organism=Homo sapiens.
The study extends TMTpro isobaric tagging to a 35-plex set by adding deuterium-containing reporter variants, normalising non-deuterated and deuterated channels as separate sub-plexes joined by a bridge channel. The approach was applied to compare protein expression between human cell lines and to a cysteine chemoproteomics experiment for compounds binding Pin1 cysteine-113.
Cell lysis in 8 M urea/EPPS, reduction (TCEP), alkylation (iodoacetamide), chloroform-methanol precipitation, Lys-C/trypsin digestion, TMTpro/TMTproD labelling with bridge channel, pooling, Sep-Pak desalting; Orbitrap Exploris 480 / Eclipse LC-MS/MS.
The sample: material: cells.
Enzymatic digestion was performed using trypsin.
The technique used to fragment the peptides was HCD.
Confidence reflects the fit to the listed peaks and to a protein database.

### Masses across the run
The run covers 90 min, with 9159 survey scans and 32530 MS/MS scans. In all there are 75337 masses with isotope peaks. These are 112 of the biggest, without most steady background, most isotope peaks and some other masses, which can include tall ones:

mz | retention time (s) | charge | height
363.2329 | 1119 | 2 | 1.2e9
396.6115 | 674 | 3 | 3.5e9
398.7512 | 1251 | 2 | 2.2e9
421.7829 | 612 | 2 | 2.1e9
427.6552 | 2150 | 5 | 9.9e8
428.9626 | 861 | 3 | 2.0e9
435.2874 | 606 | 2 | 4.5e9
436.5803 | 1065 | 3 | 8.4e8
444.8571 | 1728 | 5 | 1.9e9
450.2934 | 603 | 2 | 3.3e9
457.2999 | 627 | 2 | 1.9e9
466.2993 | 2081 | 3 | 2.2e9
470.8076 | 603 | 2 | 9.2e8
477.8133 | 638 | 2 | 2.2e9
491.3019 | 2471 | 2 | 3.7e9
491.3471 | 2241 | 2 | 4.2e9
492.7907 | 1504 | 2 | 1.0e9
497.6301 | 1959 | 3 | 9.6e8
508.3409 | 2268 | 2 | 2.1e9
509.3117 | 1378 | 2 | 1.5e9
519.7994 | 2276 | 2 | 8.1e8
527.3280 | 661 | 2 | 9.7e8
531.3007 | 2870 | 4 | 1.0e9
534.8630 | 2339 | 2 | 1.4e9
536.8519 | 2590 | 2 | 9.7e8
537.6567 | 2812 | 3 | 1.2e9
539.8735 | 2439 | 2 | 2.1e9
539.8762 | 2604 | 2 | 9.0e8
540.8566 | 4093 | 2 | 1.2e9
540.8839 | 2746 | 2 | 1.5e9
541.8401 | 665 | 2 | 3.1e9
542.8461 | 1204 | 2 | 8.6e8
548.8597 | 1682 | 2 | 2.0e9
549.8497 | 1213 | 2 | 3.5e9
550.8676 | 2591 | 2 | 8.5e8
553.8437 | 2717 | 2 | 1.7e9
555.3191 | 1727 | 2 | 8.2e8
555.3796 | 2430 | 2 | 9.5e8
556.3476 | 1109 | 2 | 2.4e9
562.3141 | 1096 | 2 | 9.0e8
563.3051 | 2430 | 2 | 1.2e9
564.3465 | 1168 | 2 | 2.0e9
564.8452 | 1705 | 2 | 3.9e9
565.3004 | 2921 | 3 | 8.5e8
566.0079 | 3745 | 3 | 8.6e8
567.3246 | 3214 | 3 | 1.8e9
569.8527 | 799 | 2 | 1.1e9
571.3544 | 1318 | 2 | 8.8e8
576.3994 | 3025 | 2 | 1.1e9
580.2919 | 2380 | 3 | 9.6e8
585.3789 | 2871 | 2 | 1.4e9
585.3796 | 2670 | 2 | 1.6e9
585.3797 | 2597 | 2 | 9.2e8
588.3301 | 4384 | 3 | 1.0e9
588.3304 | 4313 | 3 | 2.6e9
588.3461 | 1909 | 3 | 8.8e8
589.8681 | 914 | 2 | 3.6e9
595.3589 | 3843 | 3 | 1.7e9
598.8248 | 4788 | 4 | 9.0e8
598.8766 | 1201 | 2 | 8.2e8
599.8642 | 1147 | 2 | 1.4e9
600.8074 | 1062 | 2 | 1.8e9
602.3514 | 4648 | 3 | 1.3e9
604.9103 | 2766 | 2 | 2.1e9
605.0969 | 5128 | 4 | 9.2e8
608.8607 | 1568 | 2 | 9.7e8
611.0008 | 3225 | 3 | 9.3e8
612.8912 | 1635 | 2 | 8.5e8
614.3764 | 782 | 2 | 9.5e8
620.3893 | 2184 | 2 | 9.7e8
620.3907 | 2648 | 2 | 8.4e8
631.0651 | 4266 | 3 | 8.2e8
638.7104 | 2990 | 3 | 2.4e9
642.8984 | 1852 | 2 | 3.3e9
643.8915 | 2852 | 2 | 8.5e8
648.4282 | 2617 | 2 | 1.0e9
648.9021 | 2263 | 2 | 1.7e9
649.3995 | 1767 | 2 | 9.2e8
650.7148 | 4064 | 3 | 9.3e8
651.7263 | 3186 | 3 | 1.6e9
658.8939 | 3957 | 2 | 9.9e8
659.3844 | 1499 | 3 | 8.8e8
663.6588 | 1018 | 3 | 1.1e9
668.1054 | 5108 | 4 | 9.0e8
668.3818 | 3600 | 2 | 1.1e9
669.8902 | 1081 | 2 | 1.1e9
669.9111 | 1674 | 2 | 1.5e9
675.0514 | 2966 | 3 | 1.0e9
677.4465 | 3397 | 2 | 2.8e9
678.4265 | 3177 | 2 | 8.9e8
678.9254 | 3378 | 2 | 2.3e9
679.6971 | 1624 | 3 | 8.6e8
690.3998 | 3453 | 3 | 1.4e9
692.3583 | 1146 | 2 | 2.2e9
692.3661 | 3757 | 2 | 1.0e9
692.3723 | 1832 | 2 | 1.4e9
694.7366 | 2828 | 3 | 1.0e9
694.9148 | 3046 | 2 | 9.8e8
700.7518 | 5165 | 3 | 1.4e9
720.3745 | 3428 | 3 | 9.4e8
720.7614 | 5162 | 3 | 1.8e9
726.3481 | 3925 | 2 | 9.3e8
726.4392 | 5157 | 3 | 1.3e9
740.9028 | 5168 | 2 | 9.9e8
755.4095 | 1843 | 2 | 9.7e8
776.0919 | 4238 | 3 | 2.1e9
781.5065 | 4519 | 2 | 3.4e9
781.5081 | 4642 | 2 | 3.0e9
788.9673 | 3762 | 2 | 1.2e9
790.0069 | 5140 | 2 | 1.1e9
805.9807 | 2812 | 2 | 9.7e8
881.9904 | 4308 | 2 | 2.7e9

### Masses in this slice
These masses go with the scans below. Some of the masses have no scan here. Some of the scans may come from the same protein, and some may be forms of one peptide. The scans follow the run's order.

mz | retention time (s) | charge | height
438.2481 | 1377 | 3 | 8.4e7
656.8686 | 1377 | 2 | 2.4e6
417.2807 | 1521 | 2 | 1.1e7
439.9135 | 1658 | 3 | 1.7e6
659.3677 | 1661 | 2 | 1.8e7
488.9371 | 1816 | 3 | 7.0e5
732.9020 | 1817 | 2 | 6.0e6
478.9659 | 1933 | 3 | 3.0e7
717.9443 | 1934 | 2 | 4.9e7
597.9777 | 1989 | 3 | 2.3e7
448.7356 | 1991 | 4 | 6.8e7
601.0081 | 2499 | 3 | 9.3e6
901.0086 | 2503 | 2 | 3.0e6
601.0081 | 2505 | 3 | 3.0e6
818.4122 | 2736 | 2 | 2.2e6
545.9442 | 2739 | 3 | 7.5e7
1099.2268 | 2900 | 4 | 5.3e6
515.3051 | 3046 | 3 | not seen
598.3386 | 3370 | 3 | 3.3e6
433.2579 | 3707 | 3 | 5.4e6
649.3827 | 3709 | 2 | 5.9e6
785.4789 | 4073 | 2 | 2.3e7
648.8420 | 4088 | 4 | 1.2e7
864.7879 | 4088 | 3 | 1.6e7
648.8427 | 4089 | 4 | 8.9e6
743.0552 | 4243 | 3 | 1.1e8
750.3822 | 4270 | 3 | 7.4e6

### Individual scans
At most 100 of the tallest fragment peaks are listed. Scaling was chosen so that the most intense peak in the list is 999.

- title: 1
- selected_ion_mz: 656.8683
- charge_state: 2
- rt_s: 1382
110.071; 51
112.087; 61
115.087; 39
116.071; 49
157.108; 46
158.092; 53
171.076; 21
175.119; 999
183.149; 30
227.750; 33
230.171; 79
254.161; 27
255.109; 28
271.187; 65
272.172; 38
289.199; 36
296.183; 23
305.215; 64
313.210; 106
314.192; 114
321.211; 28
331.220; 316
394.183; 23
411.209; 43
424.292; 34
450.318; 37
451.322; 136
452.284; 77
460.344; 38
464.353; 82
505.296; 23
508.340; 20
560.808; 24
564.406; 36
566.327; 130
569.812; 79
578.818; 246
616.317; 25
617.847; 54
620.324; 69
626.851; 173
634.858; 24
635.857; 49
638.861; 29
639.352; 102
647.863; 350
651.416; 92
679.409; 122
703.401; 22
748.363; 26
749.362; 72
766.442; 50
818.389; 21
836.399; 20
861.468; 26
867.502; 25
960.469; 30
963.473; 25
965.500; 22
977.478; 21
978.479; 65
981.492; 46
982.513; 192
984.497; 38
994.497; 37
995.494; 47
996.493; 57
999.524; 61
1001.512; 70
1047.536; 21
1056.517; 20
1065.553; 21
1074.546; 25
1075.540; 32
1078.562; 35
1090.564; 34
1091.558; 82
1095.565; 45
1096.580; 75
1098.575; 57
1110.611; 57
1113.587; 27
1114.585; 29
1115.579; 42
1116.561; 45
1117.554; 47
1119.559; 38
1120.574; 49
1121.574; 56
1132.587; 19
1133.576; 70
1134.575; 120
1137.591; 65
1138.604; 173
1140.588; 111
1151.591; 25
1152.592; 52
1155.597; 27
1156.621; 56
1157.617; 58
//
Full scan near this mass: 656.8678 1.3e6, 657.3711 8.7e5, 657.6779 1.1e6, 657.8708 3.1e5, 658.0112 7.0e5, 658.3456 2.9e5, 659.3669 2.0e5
Marked peaks: 175.119 is y1 +R; 331.220 is y2 +R; 861.468 is y7; 452.284 is b1 +(tmtpro)-F; 566.327 is b2 +N; 679.409 is b3 +I; 766.442 is b4 +S; 867.502 is b5 +T; 982.513 is b6 +D; 1138.604 is b7 +R; 569.812 is b7++; 157.108 is y1-H2O; 158.092 is y1-NH3; 313.210 is y2-H2O; 314.192 is y2-NH3; 616.317 is y5-H2O; 965.500 is b6-NH3; 1121.574 is b7-NH3; 560.808 is b7-H2O++; 424.292 is a1; 651.416 is a3; 647.863 is p-H2O++; 112.087 is imm(R-NH3); 305.215 is whole tag
Likeliest peptide: (tmtpro)-FNISTDRR
Est. probability: 98%
Alternatives: none

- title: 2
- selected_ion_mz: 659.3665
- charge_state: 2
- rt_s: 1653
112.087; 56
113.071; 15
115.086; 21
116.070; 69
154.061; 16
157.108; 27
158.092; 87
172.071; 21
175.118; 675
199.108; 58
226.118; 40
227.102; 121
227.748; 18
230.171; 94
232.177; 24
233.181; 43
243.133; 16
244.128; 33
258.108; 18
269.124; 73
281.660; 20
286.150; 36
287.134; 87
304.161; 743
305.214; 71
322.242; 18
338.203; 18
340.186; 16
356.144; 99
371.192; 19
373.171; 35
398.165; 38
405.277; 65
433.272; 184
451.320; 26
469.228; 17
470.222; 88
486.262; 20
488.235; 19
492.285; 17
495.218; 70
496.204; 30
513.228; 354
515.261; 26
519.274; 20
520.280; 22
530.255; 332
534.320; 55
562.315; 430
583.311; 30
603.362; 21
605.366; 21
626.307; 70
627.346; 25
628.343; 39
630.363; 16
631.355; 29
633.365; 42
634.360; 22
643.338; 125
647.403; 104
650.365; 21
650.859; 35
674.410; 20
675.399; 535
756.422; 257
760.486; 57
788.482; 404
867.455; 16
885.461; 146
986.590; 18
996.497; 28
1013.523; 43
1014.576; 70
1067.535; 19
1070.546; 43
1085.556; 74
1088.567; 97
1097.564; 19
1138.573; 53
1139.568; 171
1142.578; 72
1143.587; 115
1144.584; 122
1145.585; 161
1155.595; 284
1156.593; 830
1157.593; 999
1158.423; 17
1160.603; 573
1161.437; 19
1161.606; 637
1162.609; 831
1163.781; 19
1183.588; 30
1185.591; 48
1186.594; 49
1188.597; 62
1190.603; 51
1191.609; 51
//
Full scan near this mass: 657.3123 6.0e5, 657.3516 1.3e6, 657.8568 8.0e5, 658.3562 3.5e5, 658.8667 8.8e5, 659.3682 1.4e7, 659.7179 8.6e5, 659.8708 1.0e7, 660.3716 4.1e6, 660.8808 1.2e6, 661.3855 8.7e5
Marked peaks: 175.118 is y1 +R; 304.161 is y2 +E; 530.255 is y4 +PE; 643.338 is y5 +L; 756.422 is y6 +I; 885.461 is y7 +E; 433.272 is b1 +(tmtpro)-Q; 562.315 is b2 +E; 675.399 is b3 +I; 788.482 is b4 +L; 1014.576 is b6 +PE; 157.108 is y1-H2O; 158.092 is y1-NH3; 286.150 is y2-H2O; 287.134 is y2-NH3; 513.228 is y4-NH3; 626.307 is y5-NH3; 867.455 is y7-H2O; 405.277 is a1; 534.320 is a2; 647.403 is a3; 760.486 is a4; 650.365 is p-H2O++; 650.859 is p-NH3++; 340.186 is internal LPE; 356.144 is internal PEE; 469.228 is internal LPEE; 112.087 is imm(R-NH3); 305.214 is whole tag
Likeliest peptide: (tmtpro)-QEILPEER
Est. probability: 90%
Alternatives: none

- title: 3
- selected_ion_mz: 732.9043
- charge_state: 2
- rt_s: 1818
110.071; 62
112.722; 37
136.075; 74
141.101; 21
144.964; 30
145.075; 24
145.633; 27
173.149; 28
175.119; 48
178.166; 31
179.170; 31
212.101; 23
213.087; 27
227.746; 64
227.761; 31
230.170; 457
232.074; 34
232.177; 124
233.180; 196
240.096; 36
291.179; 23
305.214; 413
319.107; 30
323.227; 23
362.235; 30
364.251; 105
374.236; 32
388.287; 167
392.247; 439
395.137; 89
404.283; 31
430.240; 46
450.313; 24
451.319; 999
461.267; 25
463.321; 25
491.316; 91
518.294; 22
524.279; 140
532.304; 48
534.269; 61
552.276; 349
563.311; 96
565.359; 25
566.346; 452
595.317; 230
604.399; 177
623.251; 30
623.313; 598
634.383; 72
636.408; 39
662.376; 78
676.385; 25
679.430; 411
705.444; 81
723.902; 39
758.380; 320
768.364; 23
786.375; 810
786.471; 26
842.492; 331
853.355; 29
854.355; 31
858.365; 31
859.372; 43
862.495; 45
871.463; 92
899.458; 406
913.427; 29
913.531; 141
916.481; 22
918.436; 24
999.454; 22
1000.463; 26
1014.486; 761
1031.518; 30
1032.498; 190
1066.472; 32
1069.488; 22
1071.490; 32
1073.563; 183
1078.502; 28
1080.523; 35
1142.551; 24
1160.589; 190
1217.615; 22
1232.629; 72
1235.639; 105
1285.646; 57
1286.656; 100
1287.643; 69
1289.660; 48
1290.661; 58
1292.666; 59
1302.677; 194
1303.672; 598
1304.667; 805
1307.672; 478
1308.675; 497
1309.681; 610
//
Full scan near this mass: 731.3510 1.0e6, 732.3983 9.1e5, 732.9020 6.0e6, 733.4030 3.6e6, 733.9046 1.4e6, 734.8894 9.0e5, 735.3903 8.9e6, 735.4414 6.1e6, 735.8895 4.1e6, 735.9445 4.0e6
Marked peaks: 451.319 is y1 +K(tmtpro); 566.346 is y2 +D; 679.430 is y3 +L; 842.492 is y4 +Y; 913.531 is y5 +A; 1073.563 is y6 +C(cam); 392.247 is b1 +(tmtpro)-S; 552.276 is b2 +C(cam); 623.313 is b3 +A; 786.375 is b4 +Y; 899.458 is b5 +L; 1014.486 is b6 +D; 534.269 is b2-H2O; 768.364 is b4-H2O; 364.251 is a1; 524.279 is a2; 595.317 is a3; 758.380 is a4; 871.463 is a5; 723.902 is p-H2O++; 232.074 is internal C(cam)A; 395.137 is internal C(cam)AY; 136.075 is imm(Y); 305.214 is whole tag
Likeliest peptide: (tmtpro)-SC(cam)AYLDK(tmtpro)
Est. probability: 99%
Alternatives: none

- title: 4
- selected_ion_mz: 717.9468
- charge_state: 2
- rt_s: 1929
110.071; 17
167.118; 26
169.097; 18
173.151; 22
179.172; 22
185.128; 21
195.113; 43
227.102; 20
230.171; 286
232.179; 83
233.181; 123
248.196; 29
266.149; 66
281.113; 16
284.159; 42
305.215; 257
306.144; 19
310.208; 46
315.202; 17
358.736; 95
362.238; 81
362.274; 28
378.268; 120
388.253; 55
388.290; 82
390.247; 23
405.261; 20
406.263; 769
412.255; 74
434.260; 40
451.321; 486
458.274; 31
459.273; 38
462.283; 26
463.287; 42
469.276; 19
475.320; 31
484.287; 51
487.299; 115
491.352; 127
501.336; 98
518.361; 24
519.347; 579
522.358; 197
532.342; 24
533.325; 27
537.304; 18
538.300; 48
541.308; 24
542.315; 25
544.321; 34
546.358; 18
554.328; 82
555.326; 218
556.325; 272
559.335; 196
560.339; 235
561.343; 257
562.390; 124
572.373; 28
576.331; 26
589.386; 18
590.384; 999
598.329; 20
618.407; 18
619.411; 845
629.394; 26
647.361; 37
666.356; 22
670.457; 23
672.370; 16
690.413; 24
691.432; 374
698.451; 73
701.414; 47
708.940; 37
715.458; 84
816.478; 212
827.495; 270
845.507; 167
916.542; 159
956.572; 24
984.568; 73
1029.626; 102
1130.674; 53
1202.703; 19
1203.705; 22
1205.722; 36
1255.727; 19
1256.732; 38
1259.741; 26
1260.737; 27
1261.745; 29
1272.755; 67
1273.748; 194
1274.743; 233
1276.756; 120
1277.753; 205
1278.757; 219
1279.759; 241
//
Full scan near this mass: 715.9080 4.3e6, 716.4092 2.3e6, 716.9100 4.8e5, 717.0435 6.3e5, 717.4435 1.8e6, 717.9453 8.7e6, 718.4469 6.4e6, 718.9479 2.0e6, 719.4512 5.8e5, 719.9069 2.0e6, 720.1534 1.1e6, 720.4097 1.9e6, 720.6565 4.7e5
Marked peaks: 451.321 is y1 +K(tmtpro); 522.358 is y2 +A; 619.411 is y3 +P; 358.736 is y4++ +P; 845.507 is y5 +E; 916.542 is y6 +A; 1029.626 is y7 +L; 406.263 is b1 +(tmtpro)-T; 519.347 is b2 +L; 590.384 is b3 +A; 816.478 is b5 +EP; 984.568 is b7 +PA; 698.451 is y4-H2O; 827.495 is y5-H2O; 501.336 is b2-H2O; 572.373 is b3-H2O; 701.414 is b4-H2O; 378.268 is a1; 491.352 is a2; 562.390 is a3; 956.572 is a7; 708.940 is p-H2O++; 167.118 is internal PP-CO; 169.097 is internal PA; 185.128 is internal LA; 195.113 is internal PP; 227.102 is internal EP; 266.149 is internal PPA; 305.215 is whole tag
Likeliest peptide: (tmtpro)-TLAEPPAK(tmtpro)
Est. probability: 99%
Alternatives: none

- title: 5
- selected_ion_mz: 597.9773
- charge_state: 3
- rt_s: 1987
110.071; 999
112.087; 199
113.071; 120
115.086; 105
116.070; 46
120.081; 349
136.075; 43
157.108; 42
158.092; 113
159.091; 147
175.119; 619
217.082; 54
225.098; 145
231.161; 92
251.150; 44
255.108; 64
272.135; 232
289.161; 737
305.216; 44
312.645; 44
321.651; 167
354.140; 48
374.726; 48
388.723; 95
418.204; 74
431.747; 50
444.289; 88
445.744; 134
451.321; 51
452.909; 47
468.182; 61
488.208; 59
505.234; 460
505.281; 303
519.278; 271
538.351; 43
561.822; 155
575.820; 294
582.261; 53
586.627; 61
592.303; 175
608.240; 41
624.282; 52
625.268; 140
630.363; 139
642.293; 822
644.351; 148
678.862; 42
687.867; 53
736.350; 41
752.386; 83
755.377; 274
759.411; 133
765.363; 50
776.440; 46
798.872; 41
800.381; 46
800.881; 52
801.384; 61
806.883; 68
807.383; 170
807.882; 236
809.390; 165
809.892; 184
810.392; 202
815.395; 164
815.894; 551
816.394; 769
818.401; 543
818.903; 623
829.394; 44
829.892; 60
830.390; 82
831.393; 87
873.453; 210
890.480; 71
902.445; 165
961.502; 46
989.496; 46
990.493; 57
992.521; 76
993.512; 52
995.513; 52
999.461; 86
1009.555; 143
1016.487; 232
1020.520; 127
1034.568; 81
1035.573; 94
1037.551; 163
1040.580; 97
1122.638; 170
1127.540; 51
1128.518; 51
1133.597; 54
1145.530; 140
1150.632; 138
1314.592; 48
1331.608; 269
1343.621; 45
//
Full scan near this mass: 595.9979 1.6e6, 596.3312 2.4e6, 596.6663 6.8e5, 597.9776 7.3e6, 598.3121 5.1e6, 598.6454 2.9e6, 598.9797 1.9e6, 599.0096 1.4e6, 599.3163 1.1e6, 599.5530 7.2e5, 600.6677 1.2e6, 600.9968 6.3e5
Marked peaks: 175.119 is y1 +R; 289.161 is y2 +N; 418.204 is y3 +E; 505.234 is y4 +S; 642.293 is y5 +H; 321.651 is y5++; 755.377 is y6 +I; 902.445 is y7 +F; 1016.487 is y8 +N; 1145.530 is y9 +E; 1331.608 is y10 +W; 231.161 is b1++ +(tmtpro)-R; 776.440 is b3 +WE; 388.723 is b3++; 890.480 is b4 +N; 445.744 is b4++; 1037.551 is b5 +F; 519.278 is b5++; 1150.632 is b6 +I; 575.820 is b6++; 644.351 is b7++ +H; 687.867 is b8++ +S; 752.386 is b9++ +E; 157.108 is y1-H2O; 158.092 is y1-NH3; 272.135 is y2-NH3; 488.208 is y4-NH3; 624.282 is y5-H2O; 625.268 is y5-NH3; 312.645 is y5-H2O++; 999.461 is y8-NH3; 1314.592 is y10-NH3; 630.363 is b2-NH3; 759.411 is b3-NH3; 873.453 is b4-NH3; 1020.520 is b5-NH3; 1133.597 is b6-NH3; 678.862 is b8-H2O++; 1009.555 is a5; 1122.638 is a6; 592.303 is p-NH3+++; 217.082 is internal SE; 225.098 is internal HS; 251.150 is internal IH; 354.140 is internal HSE; 468.182 is internal HSEN; 110.071 is imm(H); 112.087 is imm(R-NH3); 120.081 is imm(F); 159.091 is imm(W); 305.216 is whole tag
Likeliest peptide: (tmtpro)-RWENFIHSENR
Est. probability: 99%
Alternatives: none

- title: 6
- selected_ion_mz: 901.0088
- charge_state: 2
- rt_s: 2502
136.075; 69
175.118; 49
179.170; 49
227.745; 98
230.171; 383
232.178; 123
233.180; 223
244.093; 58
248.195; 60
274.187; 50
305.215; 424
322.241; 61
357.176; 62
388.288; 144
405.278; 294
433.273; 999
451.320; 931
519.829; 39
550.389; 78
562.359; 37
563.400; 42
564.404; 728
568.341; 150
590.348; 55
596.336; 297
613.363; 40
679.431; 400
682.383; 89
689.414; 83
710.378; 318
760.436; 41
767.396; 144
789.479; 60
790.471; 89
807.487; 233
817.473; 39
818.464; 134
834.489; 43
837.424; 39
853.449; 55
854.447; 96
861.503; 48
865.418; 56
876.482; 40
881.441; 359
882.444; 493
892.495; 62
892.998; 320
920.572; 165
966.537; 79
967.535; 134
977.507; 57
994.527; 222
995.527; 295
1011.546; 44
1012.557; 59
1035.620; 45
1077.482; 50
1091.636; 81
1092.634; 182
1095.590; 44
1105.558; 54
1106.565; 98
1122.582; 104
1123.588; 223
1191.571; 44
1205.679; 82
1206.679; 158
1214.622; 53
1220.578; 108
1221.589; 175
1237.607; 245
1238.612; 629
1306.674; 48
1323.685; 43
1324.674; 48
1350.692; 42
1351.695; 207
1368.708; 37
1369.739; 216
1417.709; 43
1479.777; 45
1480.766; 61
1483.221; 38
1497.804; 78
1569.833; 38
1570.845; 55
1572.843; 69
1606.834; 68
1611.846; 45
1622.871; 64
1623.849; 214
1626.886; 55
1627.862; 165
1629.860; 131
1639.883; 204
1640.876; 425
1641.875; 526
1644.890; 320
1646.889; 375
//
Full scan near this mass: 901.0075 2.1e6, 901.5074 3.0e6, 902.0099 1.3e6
Marked peaks: 451.320 is y1 +K(tmtpro); 564.404 is y2 +L; 679.431 is y3 +D; 807.487 is y4 +Q; 920.572 is y5 +L; 1091.636 is y7 +GN; 1205.679 is y8 +N; 433.273 is b1 +(tmtpro)-Q; 596.336 is b2 +Y; 710.378 is b3 +N; 767.396 is b4 +G; 881.441 is b5 +N; 994.527 is b6 +L; 1122.582 is b7 +Q; 1237.607 is b8 +D; 1350.692 is b9 +L; 789.479 is y4-H2O; 977.507 is b6-NH3; 1105.558 is b7-NH3; 1220.578 is b8-NH3; 405.278 is a1; 568.341 is a2; 682.383 is a3; 853.449 is a5; 966.537 is a6; 892.495 is p-NH3++; 244.093 is internal QD; 357.176 is internal LQD; 136.075 is imm(Y); 305.215 is whole tag
Likeliest peptide: (tmtpro)-QYNGNLQDLK(tmtpro)
Est. probability: 99%
Alternatives: none

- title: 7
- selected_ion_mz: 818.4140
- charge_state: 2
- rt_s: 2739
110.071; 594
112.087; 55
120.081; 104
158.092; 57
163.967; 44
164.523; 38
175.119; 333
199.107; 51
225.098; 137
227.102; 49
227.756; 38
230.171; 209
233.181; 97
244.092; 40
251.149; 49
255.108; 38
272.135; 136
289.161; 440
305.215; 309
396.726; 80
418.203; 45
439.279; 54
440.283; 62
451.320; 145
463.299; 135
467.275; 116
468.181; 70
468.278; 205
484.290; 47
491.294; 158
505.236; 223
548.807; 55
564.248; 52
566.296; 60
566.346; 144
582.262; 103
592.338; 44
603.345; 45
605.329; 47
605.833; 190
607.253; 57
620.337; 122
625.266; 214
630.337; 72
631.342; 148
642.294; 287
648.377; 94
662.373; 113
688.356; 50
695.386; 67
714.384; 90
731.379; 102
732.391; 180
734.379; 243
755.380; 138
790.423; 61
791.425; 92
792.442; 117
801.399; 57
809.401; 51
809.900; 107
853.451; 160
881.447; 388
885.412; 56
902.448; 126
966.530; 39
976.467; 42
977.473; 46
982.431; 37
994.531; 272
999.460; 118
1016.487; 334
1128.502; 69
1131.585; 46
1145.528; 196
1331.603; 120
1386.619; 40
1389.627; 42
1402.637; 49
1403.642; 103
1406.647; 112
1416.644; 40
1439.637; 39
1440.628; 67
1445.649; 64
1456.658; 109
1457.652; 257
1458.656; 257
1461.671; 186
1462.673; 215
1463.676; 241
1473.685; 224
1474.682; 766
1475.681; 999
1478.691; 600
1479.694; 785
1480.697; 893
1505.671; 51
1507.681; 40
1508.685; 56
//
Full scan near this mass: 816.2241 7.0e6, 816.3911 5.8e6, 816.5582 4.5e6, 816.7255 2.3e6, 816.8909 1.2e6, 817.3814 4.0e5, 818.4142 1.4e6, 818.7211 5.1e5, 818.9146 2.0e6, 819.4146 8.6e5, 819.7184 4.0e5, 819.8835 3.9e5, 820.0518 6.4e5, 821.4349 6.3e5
Against scan 5, the neutral mass is about 156.10 Da lighter. Recurring here: that scan's y2, y3, y4, y5, y6, y7, y8 and y9. Shifted by that mass, divided by the ion's charge: scan 5's b3 to 620.337 (b2 here), b4 to 734.379 (b3 here), b5 to 881.447 (b4 here), b6 to 994.531 (b5 here), b7++ to 566.296 (b6++ here).
Marked peaks: 175.119 is y1 +R; 289.161 is y2 +N; 418.203 is y3 +E; 505.236 is y4 +S; 642.294 is y5 +H; 755.380 is y6 +I; 902.448 is y7 +F; 1016.487 is y8 +N; 1145.528 is y9 +E; 491.294 is b1 +(tmtpro)-W; 620.337 is b2 +E; 734.379 is b3 +N; 881.447 is b4 +F; 994.531 is b5 +I; 1131.585 is b6 +H; 566.296 is b6++; 158.092 is y1-NH3; 272.135 is y2-NH3; 625.266 is y5-NH3; 885.412 is y7-NH3; 999.460 is y8-NH3; 1128.502 is y9-NH3; 463.299 is a1; 592.338 is a2; 853.451 is a4; 966.530 is a5; 809.401 is p-H2O++; 809.900 is p-NH3++; 468.181 is internal HSEN; 110.071 is imm(H); 112.087 is imm(R-NH3); 120.081 is imm(F); 305.215 is whole tag
Likeliest peptide: (tmtpro)-WENFIHSENR
Est. probability: 99%
Alternatives: none

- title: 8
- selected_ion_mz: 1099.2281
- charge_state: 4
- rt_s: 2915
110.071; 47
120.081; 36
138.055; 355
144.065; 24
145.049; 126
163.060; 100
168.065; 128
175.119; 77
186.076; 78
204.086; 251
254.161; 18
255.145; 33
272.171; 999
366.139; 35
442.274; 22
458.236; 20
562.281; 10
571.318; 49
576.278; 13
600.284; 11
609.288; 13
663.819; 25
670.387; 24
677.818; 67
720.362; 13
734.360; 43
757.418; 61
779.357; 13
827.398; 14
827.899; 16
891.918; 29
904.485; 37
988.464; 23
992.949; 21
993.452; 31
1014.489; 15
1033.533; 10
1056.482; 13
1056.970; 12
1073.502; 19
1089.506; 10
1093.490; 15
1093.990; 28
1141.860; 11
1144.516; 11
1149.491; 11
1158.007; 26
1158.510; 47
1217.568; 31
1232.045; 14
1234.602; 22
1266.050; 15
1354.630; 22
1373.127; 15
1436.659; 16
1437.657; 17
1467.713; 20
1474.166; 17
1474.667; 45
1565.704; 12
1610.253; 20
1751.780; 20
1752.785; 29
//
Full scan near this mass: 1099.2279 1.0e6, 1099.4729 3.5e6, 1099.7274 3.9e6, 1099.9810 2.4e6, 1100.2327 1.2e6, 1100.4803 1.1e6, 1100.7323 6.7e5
Marked peaks: none
Likeliest peptide: no confident match

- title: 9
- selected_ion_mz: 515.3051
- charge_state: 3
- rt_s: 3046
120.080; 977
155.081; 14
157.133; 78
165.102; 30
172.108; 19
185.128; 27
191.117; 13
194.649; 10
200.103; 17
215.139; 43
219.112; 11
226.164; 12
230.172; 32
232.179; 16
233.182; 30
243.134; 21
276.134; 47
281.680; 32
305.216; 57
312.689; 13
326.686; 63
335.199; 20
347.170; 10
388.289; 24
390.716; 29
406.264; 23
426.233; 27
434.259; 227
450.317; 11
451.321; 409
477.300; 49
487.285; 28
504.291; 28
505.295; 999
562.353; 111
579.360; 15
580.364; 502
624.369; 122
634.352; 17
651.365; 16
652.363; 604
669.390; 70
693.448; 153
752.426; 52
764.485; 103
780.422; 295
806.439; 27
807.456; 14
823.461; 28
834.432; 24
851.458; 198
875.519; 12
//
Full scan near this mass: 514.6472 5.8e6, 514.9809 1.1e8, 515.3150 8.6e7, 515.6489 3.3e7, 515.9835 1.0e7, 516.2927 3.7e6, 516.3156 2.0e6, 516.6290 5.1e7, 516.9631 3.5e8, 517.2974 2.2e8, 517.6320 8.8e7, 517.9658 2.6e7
Marked peaks: 451.321 is y1 +K(tmtpro); 226.164 is y1++; 580.364 is y2 +E; 693.448 is y3 +L; 764.485 is y4 +A; 434.259 is b1 +(tmtpro)-E; 505.295 is b2 +A; 652.363 is b3 +F; 780.422 is b4 +Q; 851.458 is b5 +A; 562.353 is y2-H2O; 281.680 is y2-H2O++; 875.519 is y5-NH3; 487.285 is b2-H2O; 634.352 is b3-H2O; 834.432 is b5-NH3; 406.264 is a1; 477.300 is a2; 624.369 is a3; 752.426 is a4; 823.461 is a5; 157.133 is internal AL-CO; 172.108 is internal QA-CO; 185.128 is internal AL; 191.117 is internal AF-CO; 200.103 is internal QA; 215.139 is internal LE-CO; 219.112 is internal AF; 243.134 is internal LE; 276.134 is internal FQ; 347.170 is internal AFQ; 120.080 is imm(F); 305.216 is whole tag
Likeliest peptide: (tmtpro)-EAFQALEK(tmtpro)
Est. probability: 99%
Alternatives: none

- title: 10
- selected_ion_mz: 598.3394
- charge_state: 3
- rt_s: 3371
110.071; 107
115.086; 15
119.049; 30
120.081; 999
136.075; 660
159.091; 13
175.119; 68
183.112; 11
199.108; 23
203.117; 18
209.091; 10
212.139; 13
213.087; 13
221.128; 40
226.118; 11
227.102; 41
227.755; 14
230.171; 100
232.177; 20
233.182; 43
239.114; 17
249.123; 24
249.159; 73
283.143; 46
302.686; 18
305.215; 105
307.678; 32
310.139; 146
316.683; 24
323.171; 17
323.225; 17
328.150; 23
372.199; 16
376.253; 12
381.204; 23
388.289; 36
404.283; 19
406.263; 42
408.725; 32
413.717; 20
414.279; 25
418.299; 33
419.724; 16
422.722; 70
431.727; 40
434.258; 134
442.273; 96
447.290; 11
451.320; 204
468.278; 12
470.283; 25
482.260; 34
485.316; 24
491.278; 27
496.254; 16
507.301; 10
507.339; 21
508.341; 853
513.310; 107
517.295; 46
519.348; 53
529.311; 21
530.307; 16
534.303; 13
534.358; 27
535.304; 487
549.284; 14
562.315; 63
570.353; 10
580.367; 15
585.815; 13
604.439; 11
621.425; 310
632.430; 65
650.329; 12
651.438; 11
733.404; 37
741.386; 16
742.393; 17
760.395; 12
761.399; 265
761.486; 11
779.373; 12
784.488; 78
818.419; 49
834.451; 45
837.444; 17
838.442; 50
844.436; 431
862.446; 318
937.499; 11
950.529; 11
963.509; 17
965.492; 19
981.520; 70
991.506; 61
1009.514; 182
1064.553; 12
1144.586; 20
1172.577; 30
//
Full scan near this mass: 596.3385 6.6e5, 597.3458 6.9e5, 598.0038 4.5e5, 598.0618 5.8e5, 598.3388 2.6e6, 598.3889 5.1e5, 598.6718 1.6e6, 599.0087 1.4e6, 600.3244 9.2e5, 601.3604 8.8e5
Marked peaks: 451.320 is y1 +K(tmtpro); 508.341 is y2 +G; 621.425 is y3 +I; 784.488 is y4 +Y; 434.258 is b1 +(tmtpro)-E; 535.304 is b2 +T; 761.399 is b4 +PE; 862.446 is b5 +T; 1009.514 is b6 +F; 1172.577 is b7 +Y; 517.295 is b2-H2O; 844.436 is b5-H2O; 991.506 is b6-H2O; 406.263 is a1; 733.404 is a4; 834.451 is a5; 981.520 is a6; 1144.586 is a7; 199.108 is internal TP; 209.091 is internal PE-H2O; 221.128 is internal TF-CO; 227.102 is internal PE; 249.123 is internal TF; 310.139 is internal TPE-H2O; 328.150 is internal TPE; 120.081 is imm(F); 136.075 is imm(Y); 305.215 is whole tag
Likeliest peptide: (tmtpro)-ETPETFYIGK(tmtpro)
Est. probability: 99%
Alternatives: none
Likely also present: (tmtpro)-TLIPPQPPDVASPR [z=3] - 175.119 is y1; 519.348 is b2; 529.311 is y5; 632.430 is b3; 741.386 is y7; 838.442 is y8

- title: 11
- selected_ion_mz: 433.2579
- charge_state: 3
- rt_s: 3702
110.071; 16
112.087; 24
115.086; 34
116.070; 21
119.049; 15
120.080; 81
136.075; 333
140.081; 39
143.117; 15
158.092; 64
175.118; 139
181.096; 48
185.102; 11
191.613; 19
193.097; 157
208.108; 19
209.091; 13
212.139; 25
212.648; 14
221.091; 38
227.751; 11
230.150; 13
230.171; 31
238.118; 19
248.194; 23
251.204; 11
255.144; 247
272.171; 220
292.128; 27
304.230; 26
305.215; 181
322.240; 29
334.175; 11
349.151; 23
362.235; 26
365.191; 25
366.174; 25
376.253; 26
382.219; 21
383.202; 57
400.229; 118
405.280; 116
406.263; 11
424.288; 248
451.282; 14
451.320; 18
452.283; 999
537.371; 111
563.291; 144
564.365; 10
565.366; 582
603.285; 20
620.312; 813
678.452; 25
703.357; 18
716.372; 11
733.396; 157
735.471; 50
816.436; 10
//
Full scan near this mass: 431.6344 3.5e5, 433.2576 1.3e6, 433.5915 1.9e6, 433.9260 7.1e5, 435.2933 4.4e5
Marked peaks: 175.118 is y1 +R; 272.171 is y2 +P; 400.229 is y3 +Q; 563.291 is y4 +Y; 620.312 is y5 +G; 733.396 is y6 +L; 452.283 is b1 +(tmtpro)-F; 565.366 is b2 +L; 678.452 is b3 +L; 735.471 is b4 +G; 158.092 is y1-NH3; 255.144 is y2-NH3; 382.219 is y3-H2O; 383.202 is y3-NH3; 603.285 is y5-NH3; 716.372 is y6-NH3; 424.288 is a1; 537.371 is a2; 193.097 is internal GY-CO; 221.091 is internal GY; 292.128 is internal YQ; 334.175 is internal LGY; 349.151 is internal GYQ; 112.087 is imm(R-NH3); 120.080 is imm(F); 136.075 is imm(Y); 305.215 is whole tag
Likeliest peptide: (tmtpro)-FLLGYQPR
Est. probability: 99%
Alternatives: none

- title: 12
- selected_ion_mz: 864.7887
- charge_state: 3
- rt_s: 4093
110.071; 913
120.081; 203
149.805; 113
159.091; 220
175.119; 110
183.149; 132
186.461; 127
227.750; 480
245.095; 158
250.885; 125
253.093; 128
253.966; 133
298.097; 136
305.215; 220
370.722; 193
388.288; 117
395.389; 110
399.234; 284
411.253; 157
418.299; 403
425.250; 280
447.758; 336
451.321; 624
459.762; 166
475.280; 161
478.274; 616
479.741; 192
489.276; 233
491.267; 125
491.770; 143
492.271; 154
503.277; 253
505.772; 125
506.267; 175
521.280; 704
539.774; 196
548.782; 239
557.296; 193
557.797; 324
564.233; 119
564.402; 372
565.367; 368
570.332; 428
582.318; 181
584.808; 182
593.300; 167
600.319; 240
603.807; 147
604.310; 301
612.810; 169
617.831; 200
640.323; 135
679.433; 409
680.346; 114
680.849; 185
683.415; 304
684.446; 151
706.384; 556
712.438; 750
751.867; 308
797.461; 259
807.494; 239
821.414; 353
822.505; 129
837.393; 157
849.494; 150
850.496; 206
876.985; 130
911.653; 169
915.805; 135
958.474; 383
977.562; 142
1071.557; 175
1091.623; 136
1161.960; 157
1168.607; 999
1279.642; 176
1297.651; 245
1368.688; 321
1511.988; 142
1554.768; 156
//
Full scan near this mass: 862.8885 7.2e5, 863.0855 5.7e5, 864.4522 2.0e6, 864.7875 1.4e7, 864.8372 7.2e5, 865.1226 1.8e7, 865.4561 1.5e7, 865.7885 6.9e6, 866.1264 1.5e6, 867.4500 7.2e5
Compared with scan 6, the neutral mass is about 791.34 Da heavier. Shared peaks include that scan's y1, y2, y3 and y4.
Marked peaks: 451.321 is y1 +K(tmtpro); 564.402 is y2 +L; 679.433 is y3 +D; 807.494 is y4 +Q; 418.299 is b1 +(tmtpro)-L; 565.367 is b2 +F; 712.438 is b3 +F; 849.494 is b4 +H; 425.250 is b4++; 548.782 is b6++ +C(cam)S; 612.810 is b7++ +Q; 539.774 is b6-H2O++; 603.807 is b7-H2O++; 684.446 is a3; 110.071 is imm(H); 120.081 is imm(F); 305.215 is whole tag
Likeliest peptide: (tmtpro)-LFFHC(cam)SQYNGNLQDLK(tmtpro)
Est. probability: 99%
Alternatives: none

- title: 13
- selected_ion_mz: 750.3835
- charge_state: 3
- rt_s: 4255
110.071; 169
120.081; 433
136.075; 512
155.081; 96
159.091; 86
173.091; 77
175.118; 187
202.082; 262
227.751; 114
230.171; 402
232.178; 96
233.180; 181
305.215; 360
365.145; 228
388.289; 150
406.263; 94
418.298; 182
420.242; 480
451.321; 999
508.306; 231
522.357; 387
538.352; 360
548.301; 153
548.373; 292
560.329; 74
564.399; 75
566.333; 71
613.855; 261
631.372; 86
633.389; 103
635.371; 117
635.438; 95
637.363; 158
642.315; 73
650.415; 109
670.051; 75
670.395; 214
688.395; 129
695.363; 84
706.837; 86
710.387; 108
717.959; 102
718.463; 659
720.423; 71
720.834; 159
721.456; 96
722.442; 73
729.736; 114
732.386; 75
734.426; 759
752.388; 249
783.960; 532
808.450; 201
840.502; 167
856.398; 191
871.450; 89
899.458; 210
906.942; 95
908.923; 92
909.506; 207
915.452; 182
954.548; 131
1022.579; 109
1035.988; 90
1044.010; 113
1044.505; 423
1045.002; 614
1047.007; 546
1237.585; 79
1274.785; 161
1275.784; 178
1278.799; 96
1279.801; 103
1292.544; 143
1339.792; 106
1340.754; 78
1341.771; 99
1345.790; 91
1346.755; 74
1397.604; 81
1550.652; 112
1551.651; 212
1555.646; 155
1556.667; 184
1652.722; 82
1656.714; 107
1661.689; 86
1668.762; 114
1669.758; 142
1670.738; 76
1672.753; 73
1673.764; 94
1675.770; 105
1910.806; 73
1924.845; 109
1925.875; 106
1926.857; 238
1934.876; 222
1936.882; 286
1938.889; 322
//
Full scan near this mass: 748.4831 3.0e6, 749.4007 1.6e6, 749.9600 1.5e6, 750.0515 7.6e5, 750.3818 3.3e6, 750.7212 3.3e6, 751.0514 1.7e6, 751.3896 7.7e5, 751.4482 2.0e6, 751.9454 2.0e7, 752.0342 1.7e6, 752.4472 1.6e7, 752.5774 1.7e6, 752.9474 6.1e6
Marked peaks: 451.321 is y1 +K(tmtpro); 538.352 is y2 +S; 710.387 is y4 +GD; 1237.585 is y8; 915.452 is y13++; 420.242 is b1 +(tmtpro)-D; 548.301 is b2 +Q; 695.363 is b3 +F; 752.388 is b4 +G; 899.458 is b5 +F; 635.371 is y3-H2O; 906.942 is y13-NH3++; 120.081 is imm(F); 136.075 is imm(Y); 305.215 is whole tag
Likeliest peptide: (tmtpro)-DQFGFINYEVGDSK(tmtpro) and a sodium ion in place of a proton (+21.982 Da), position not fixed by the fragments
Est. probability: 90%
Alternatives: none

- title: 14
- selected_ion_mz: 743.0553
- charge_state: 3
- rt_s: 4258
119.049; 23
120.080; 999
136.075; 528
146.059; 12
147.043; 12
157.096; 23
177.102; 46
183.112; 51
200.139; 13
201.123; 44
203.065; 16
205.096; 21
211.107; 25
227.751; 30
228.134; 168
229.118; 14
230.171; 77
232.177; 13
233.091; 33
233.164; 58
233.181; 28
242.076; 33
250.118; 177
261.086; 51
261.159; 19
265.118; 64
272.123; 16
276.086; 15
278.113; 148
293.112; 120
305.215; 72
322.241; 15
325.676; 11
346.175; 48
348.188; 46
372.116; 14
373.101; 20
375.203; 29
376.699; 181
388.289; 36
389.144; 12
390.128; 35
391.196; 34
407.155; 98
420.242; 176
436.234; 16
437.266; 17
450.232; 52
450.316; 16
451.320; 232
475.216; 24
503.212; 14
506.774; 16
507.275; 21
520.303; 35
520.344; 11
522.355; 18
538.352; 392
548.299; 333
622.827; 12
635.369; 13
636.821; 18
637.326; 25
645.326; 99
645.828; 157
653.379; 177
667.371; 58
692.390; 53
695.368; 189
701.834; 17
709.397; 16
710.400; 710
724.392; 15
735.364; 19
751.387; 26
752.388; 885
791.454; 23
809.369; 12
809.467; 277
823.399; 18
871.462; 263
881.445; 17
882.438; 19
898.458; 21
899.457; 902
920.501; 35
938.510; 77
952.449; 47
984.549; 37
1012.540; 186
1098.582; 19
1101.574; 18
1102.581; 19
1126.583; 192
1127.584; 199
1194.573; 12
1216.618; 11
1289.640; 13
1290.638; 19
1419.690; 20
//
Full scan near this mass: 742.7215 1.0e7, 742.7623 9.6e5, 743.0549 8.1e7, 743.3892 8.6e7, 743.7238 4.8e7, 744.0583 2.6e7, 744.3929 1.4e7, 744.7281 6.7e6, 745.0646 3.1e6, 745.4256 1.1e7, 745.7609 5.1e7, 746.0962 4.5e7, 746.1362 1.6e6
Relative to scan 13, this peptide measures about 21.98 Da lighter. Recurring here: scan 13's b1, b2, b3, b4, b5, y1, y2 and y4.
Marked peaks: 451.320 is y1 +K(tmtpro); 538.352 is y2 +S; 653.379 is y3 +D; 710.400 is y4 +G; 809.467 is y5 +V; 938.510 is y6 +E; 1101.574 is y7 +Y; 420.242 is b1 +(tmtpro)-D; 548.299 is b2 +Q; 695.368 is b3 +F; 752.388 is b4 +G; 899.457 is b5 +F; 1012.540 is b6 +I; 1126.583 is b7 +N; 1289.640 is b8 +Y; 520.344 is y2-H2O; 635.369 is y3-H2O; 692.390 is y4-H2O; 791.454 is y5-H2O; 920.501 is y6-H2O; 735.364 is b4-NH3; 881.445 is b5-H2O; 882.438 is b5-NH3; 520.303 is a2; 667.371 is a3; 724.392 is a4; 871.462 is a5; 984.549 is a6; 1098.582 is a7; 157.096 is internal VG; 177.102 is internal FG-CO; 200.139 is internal IN-CO; 201.123 is internal EV-CO; 203.065 is internal DS; 205.096 is internal FG; 211.107 is internal EV-H2O; 228.134 is internal IN; 229.118 is internal EV; 233.164 is internal FI-CO; 250.118 is internal NY-CO; 261.159 is internal FI; 265.118 is internal YE-CO; 272.123 is internal VGD; 278.113 is internal NY; 293.112 is internal YE; 375.203 is internal FIN; 389.144 is internal NYE-H2O; 391.196 is internal INY; 407.155 is internal NYE; 120.080 is imm(F); 136.075 is imm(Y); 305.215 is whole tag; 1102.581 is y7 13C; 1127.584 is b7 13C; 1290.638 is b8 13C
Likeliest peptide: (tmtpro)-DQFGFINYEVGDSK(tmtpro)
Est. probability: 99%
Alternatives: none

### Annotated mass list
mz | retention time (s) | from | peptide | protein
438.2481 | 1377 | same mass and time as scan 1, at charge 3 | (tmtpro)-FNISTDRR | CSDE1
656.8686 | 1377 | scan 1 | (tmtpro)-FNISTDRR | CSDE1
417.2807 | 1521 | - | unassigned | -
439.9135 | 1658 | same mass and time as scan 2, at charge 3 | (tmtpro)-QEILPEER | CSDE1
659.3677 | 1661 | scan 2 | (tmtpro)-QEILPEER | CSDE1
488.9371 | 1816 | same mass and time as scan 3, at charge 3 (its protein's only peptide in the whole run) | (tmtpro)-SC(cam)AYLDK(tmtpro) | PPIL2 (rests on one peptide)
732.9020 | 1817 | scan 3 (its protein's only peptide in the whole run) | (tmtpro)-SC(cam)AYLDK(tmtpro) | PPIL2 (rests on one peptide)
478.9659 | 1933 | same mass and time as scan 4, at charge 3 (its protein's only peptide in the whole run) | (tmtpro)-TLAEPPAK(tmtpro) | NOL6 (rests on one peptide)
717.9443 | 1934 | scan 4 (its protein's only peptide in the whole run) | (tmtpro)-TLAEPPAK(tmtpro) | NOL6 (rests on one peptide)
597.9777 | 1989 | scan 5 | (tmtpro)-RWENFIHSENR | CSNK2A2
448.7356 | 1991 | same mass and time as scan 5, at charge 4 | (tmtpro)-RWENFIHSENR | CSNK2A2
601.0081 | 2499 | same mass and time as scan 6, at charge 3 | (tmtpro)-QYNGNLQDLK(tmtpro) | CSDE1
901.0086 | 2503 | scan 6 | (tmtpro)-QYNGNLQDLK(tmtpro) | CSDE1
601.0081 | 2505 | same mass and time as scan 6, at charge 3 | (tmtpro)-QYNGNLQDLK(tmtpro) | CSDE1
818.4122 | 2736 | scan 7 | (tmtpro)-WENFIHSENR | CSNK2A2
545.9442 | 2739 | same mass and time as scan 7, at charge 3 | (tmtpro)-WENFIHSENR | CSNK2A2
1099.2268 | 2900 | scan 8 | unassigned | -
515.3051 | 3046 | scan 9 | (tmtpro)-EAFQALEK(tmtpro) | TWF1
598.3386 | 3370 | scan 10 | (tmtpro)-ETPETFYIGK(tmtpro) | SUPT6H
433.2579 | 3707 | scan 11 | (tmtpro)-FLLGYQPR | SUPT6H
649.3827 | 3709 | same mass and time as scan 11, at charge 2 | (tmtpro)-FLLGYQPR | SUPT6H
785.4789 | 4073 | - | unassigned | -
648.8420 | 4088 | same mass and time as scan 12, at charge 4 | (tmtpro)-LFFHC(cam)SQYNGNLQDLK(tmtpro) | CSDE1
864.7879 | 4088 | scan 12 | (tmtpro)-LFFHC(cam)SQYNGNLQDLK(tmtpro) | CSDE1
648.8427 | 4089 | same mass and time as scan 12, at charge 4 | (tmtpro)-LFFHC(cam)SQYNGNLQDLK(tmtpro) | CSDE1
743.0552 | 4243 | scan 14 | (tmtpro)-DQFGFINYEVGDSK(tmtpro) | CSDE1
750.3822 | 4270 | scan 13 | (tmtpro)-DQFGFINYEVGDSK(tmtpro) with a sodium ion in place of a proton (+21.982 Da) (unlocalised) | CSDE1

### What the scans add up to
- Scans 1, 2, 6, 12, 13 and 14: 5 peptides of Cold shock domain-containing protein E1 (CSDE1, O75534). These scans cover residues 49-64, 92-99, 318-325 and 683-696 of its 798 residues.
- Scans 5 and 7: 2 peptides of Casein kinase II subunit alpha' (CSNK2A2, P19784). These scans cover residues 281-291 of its 350 residues.
- Scans 10 and 11: 2 peptides of Transcription elongation factor SPT6 (SUPT6H, Q7KZ85). These scans cover residues 1156-1165 and 1472-1479 of its 1726 residues.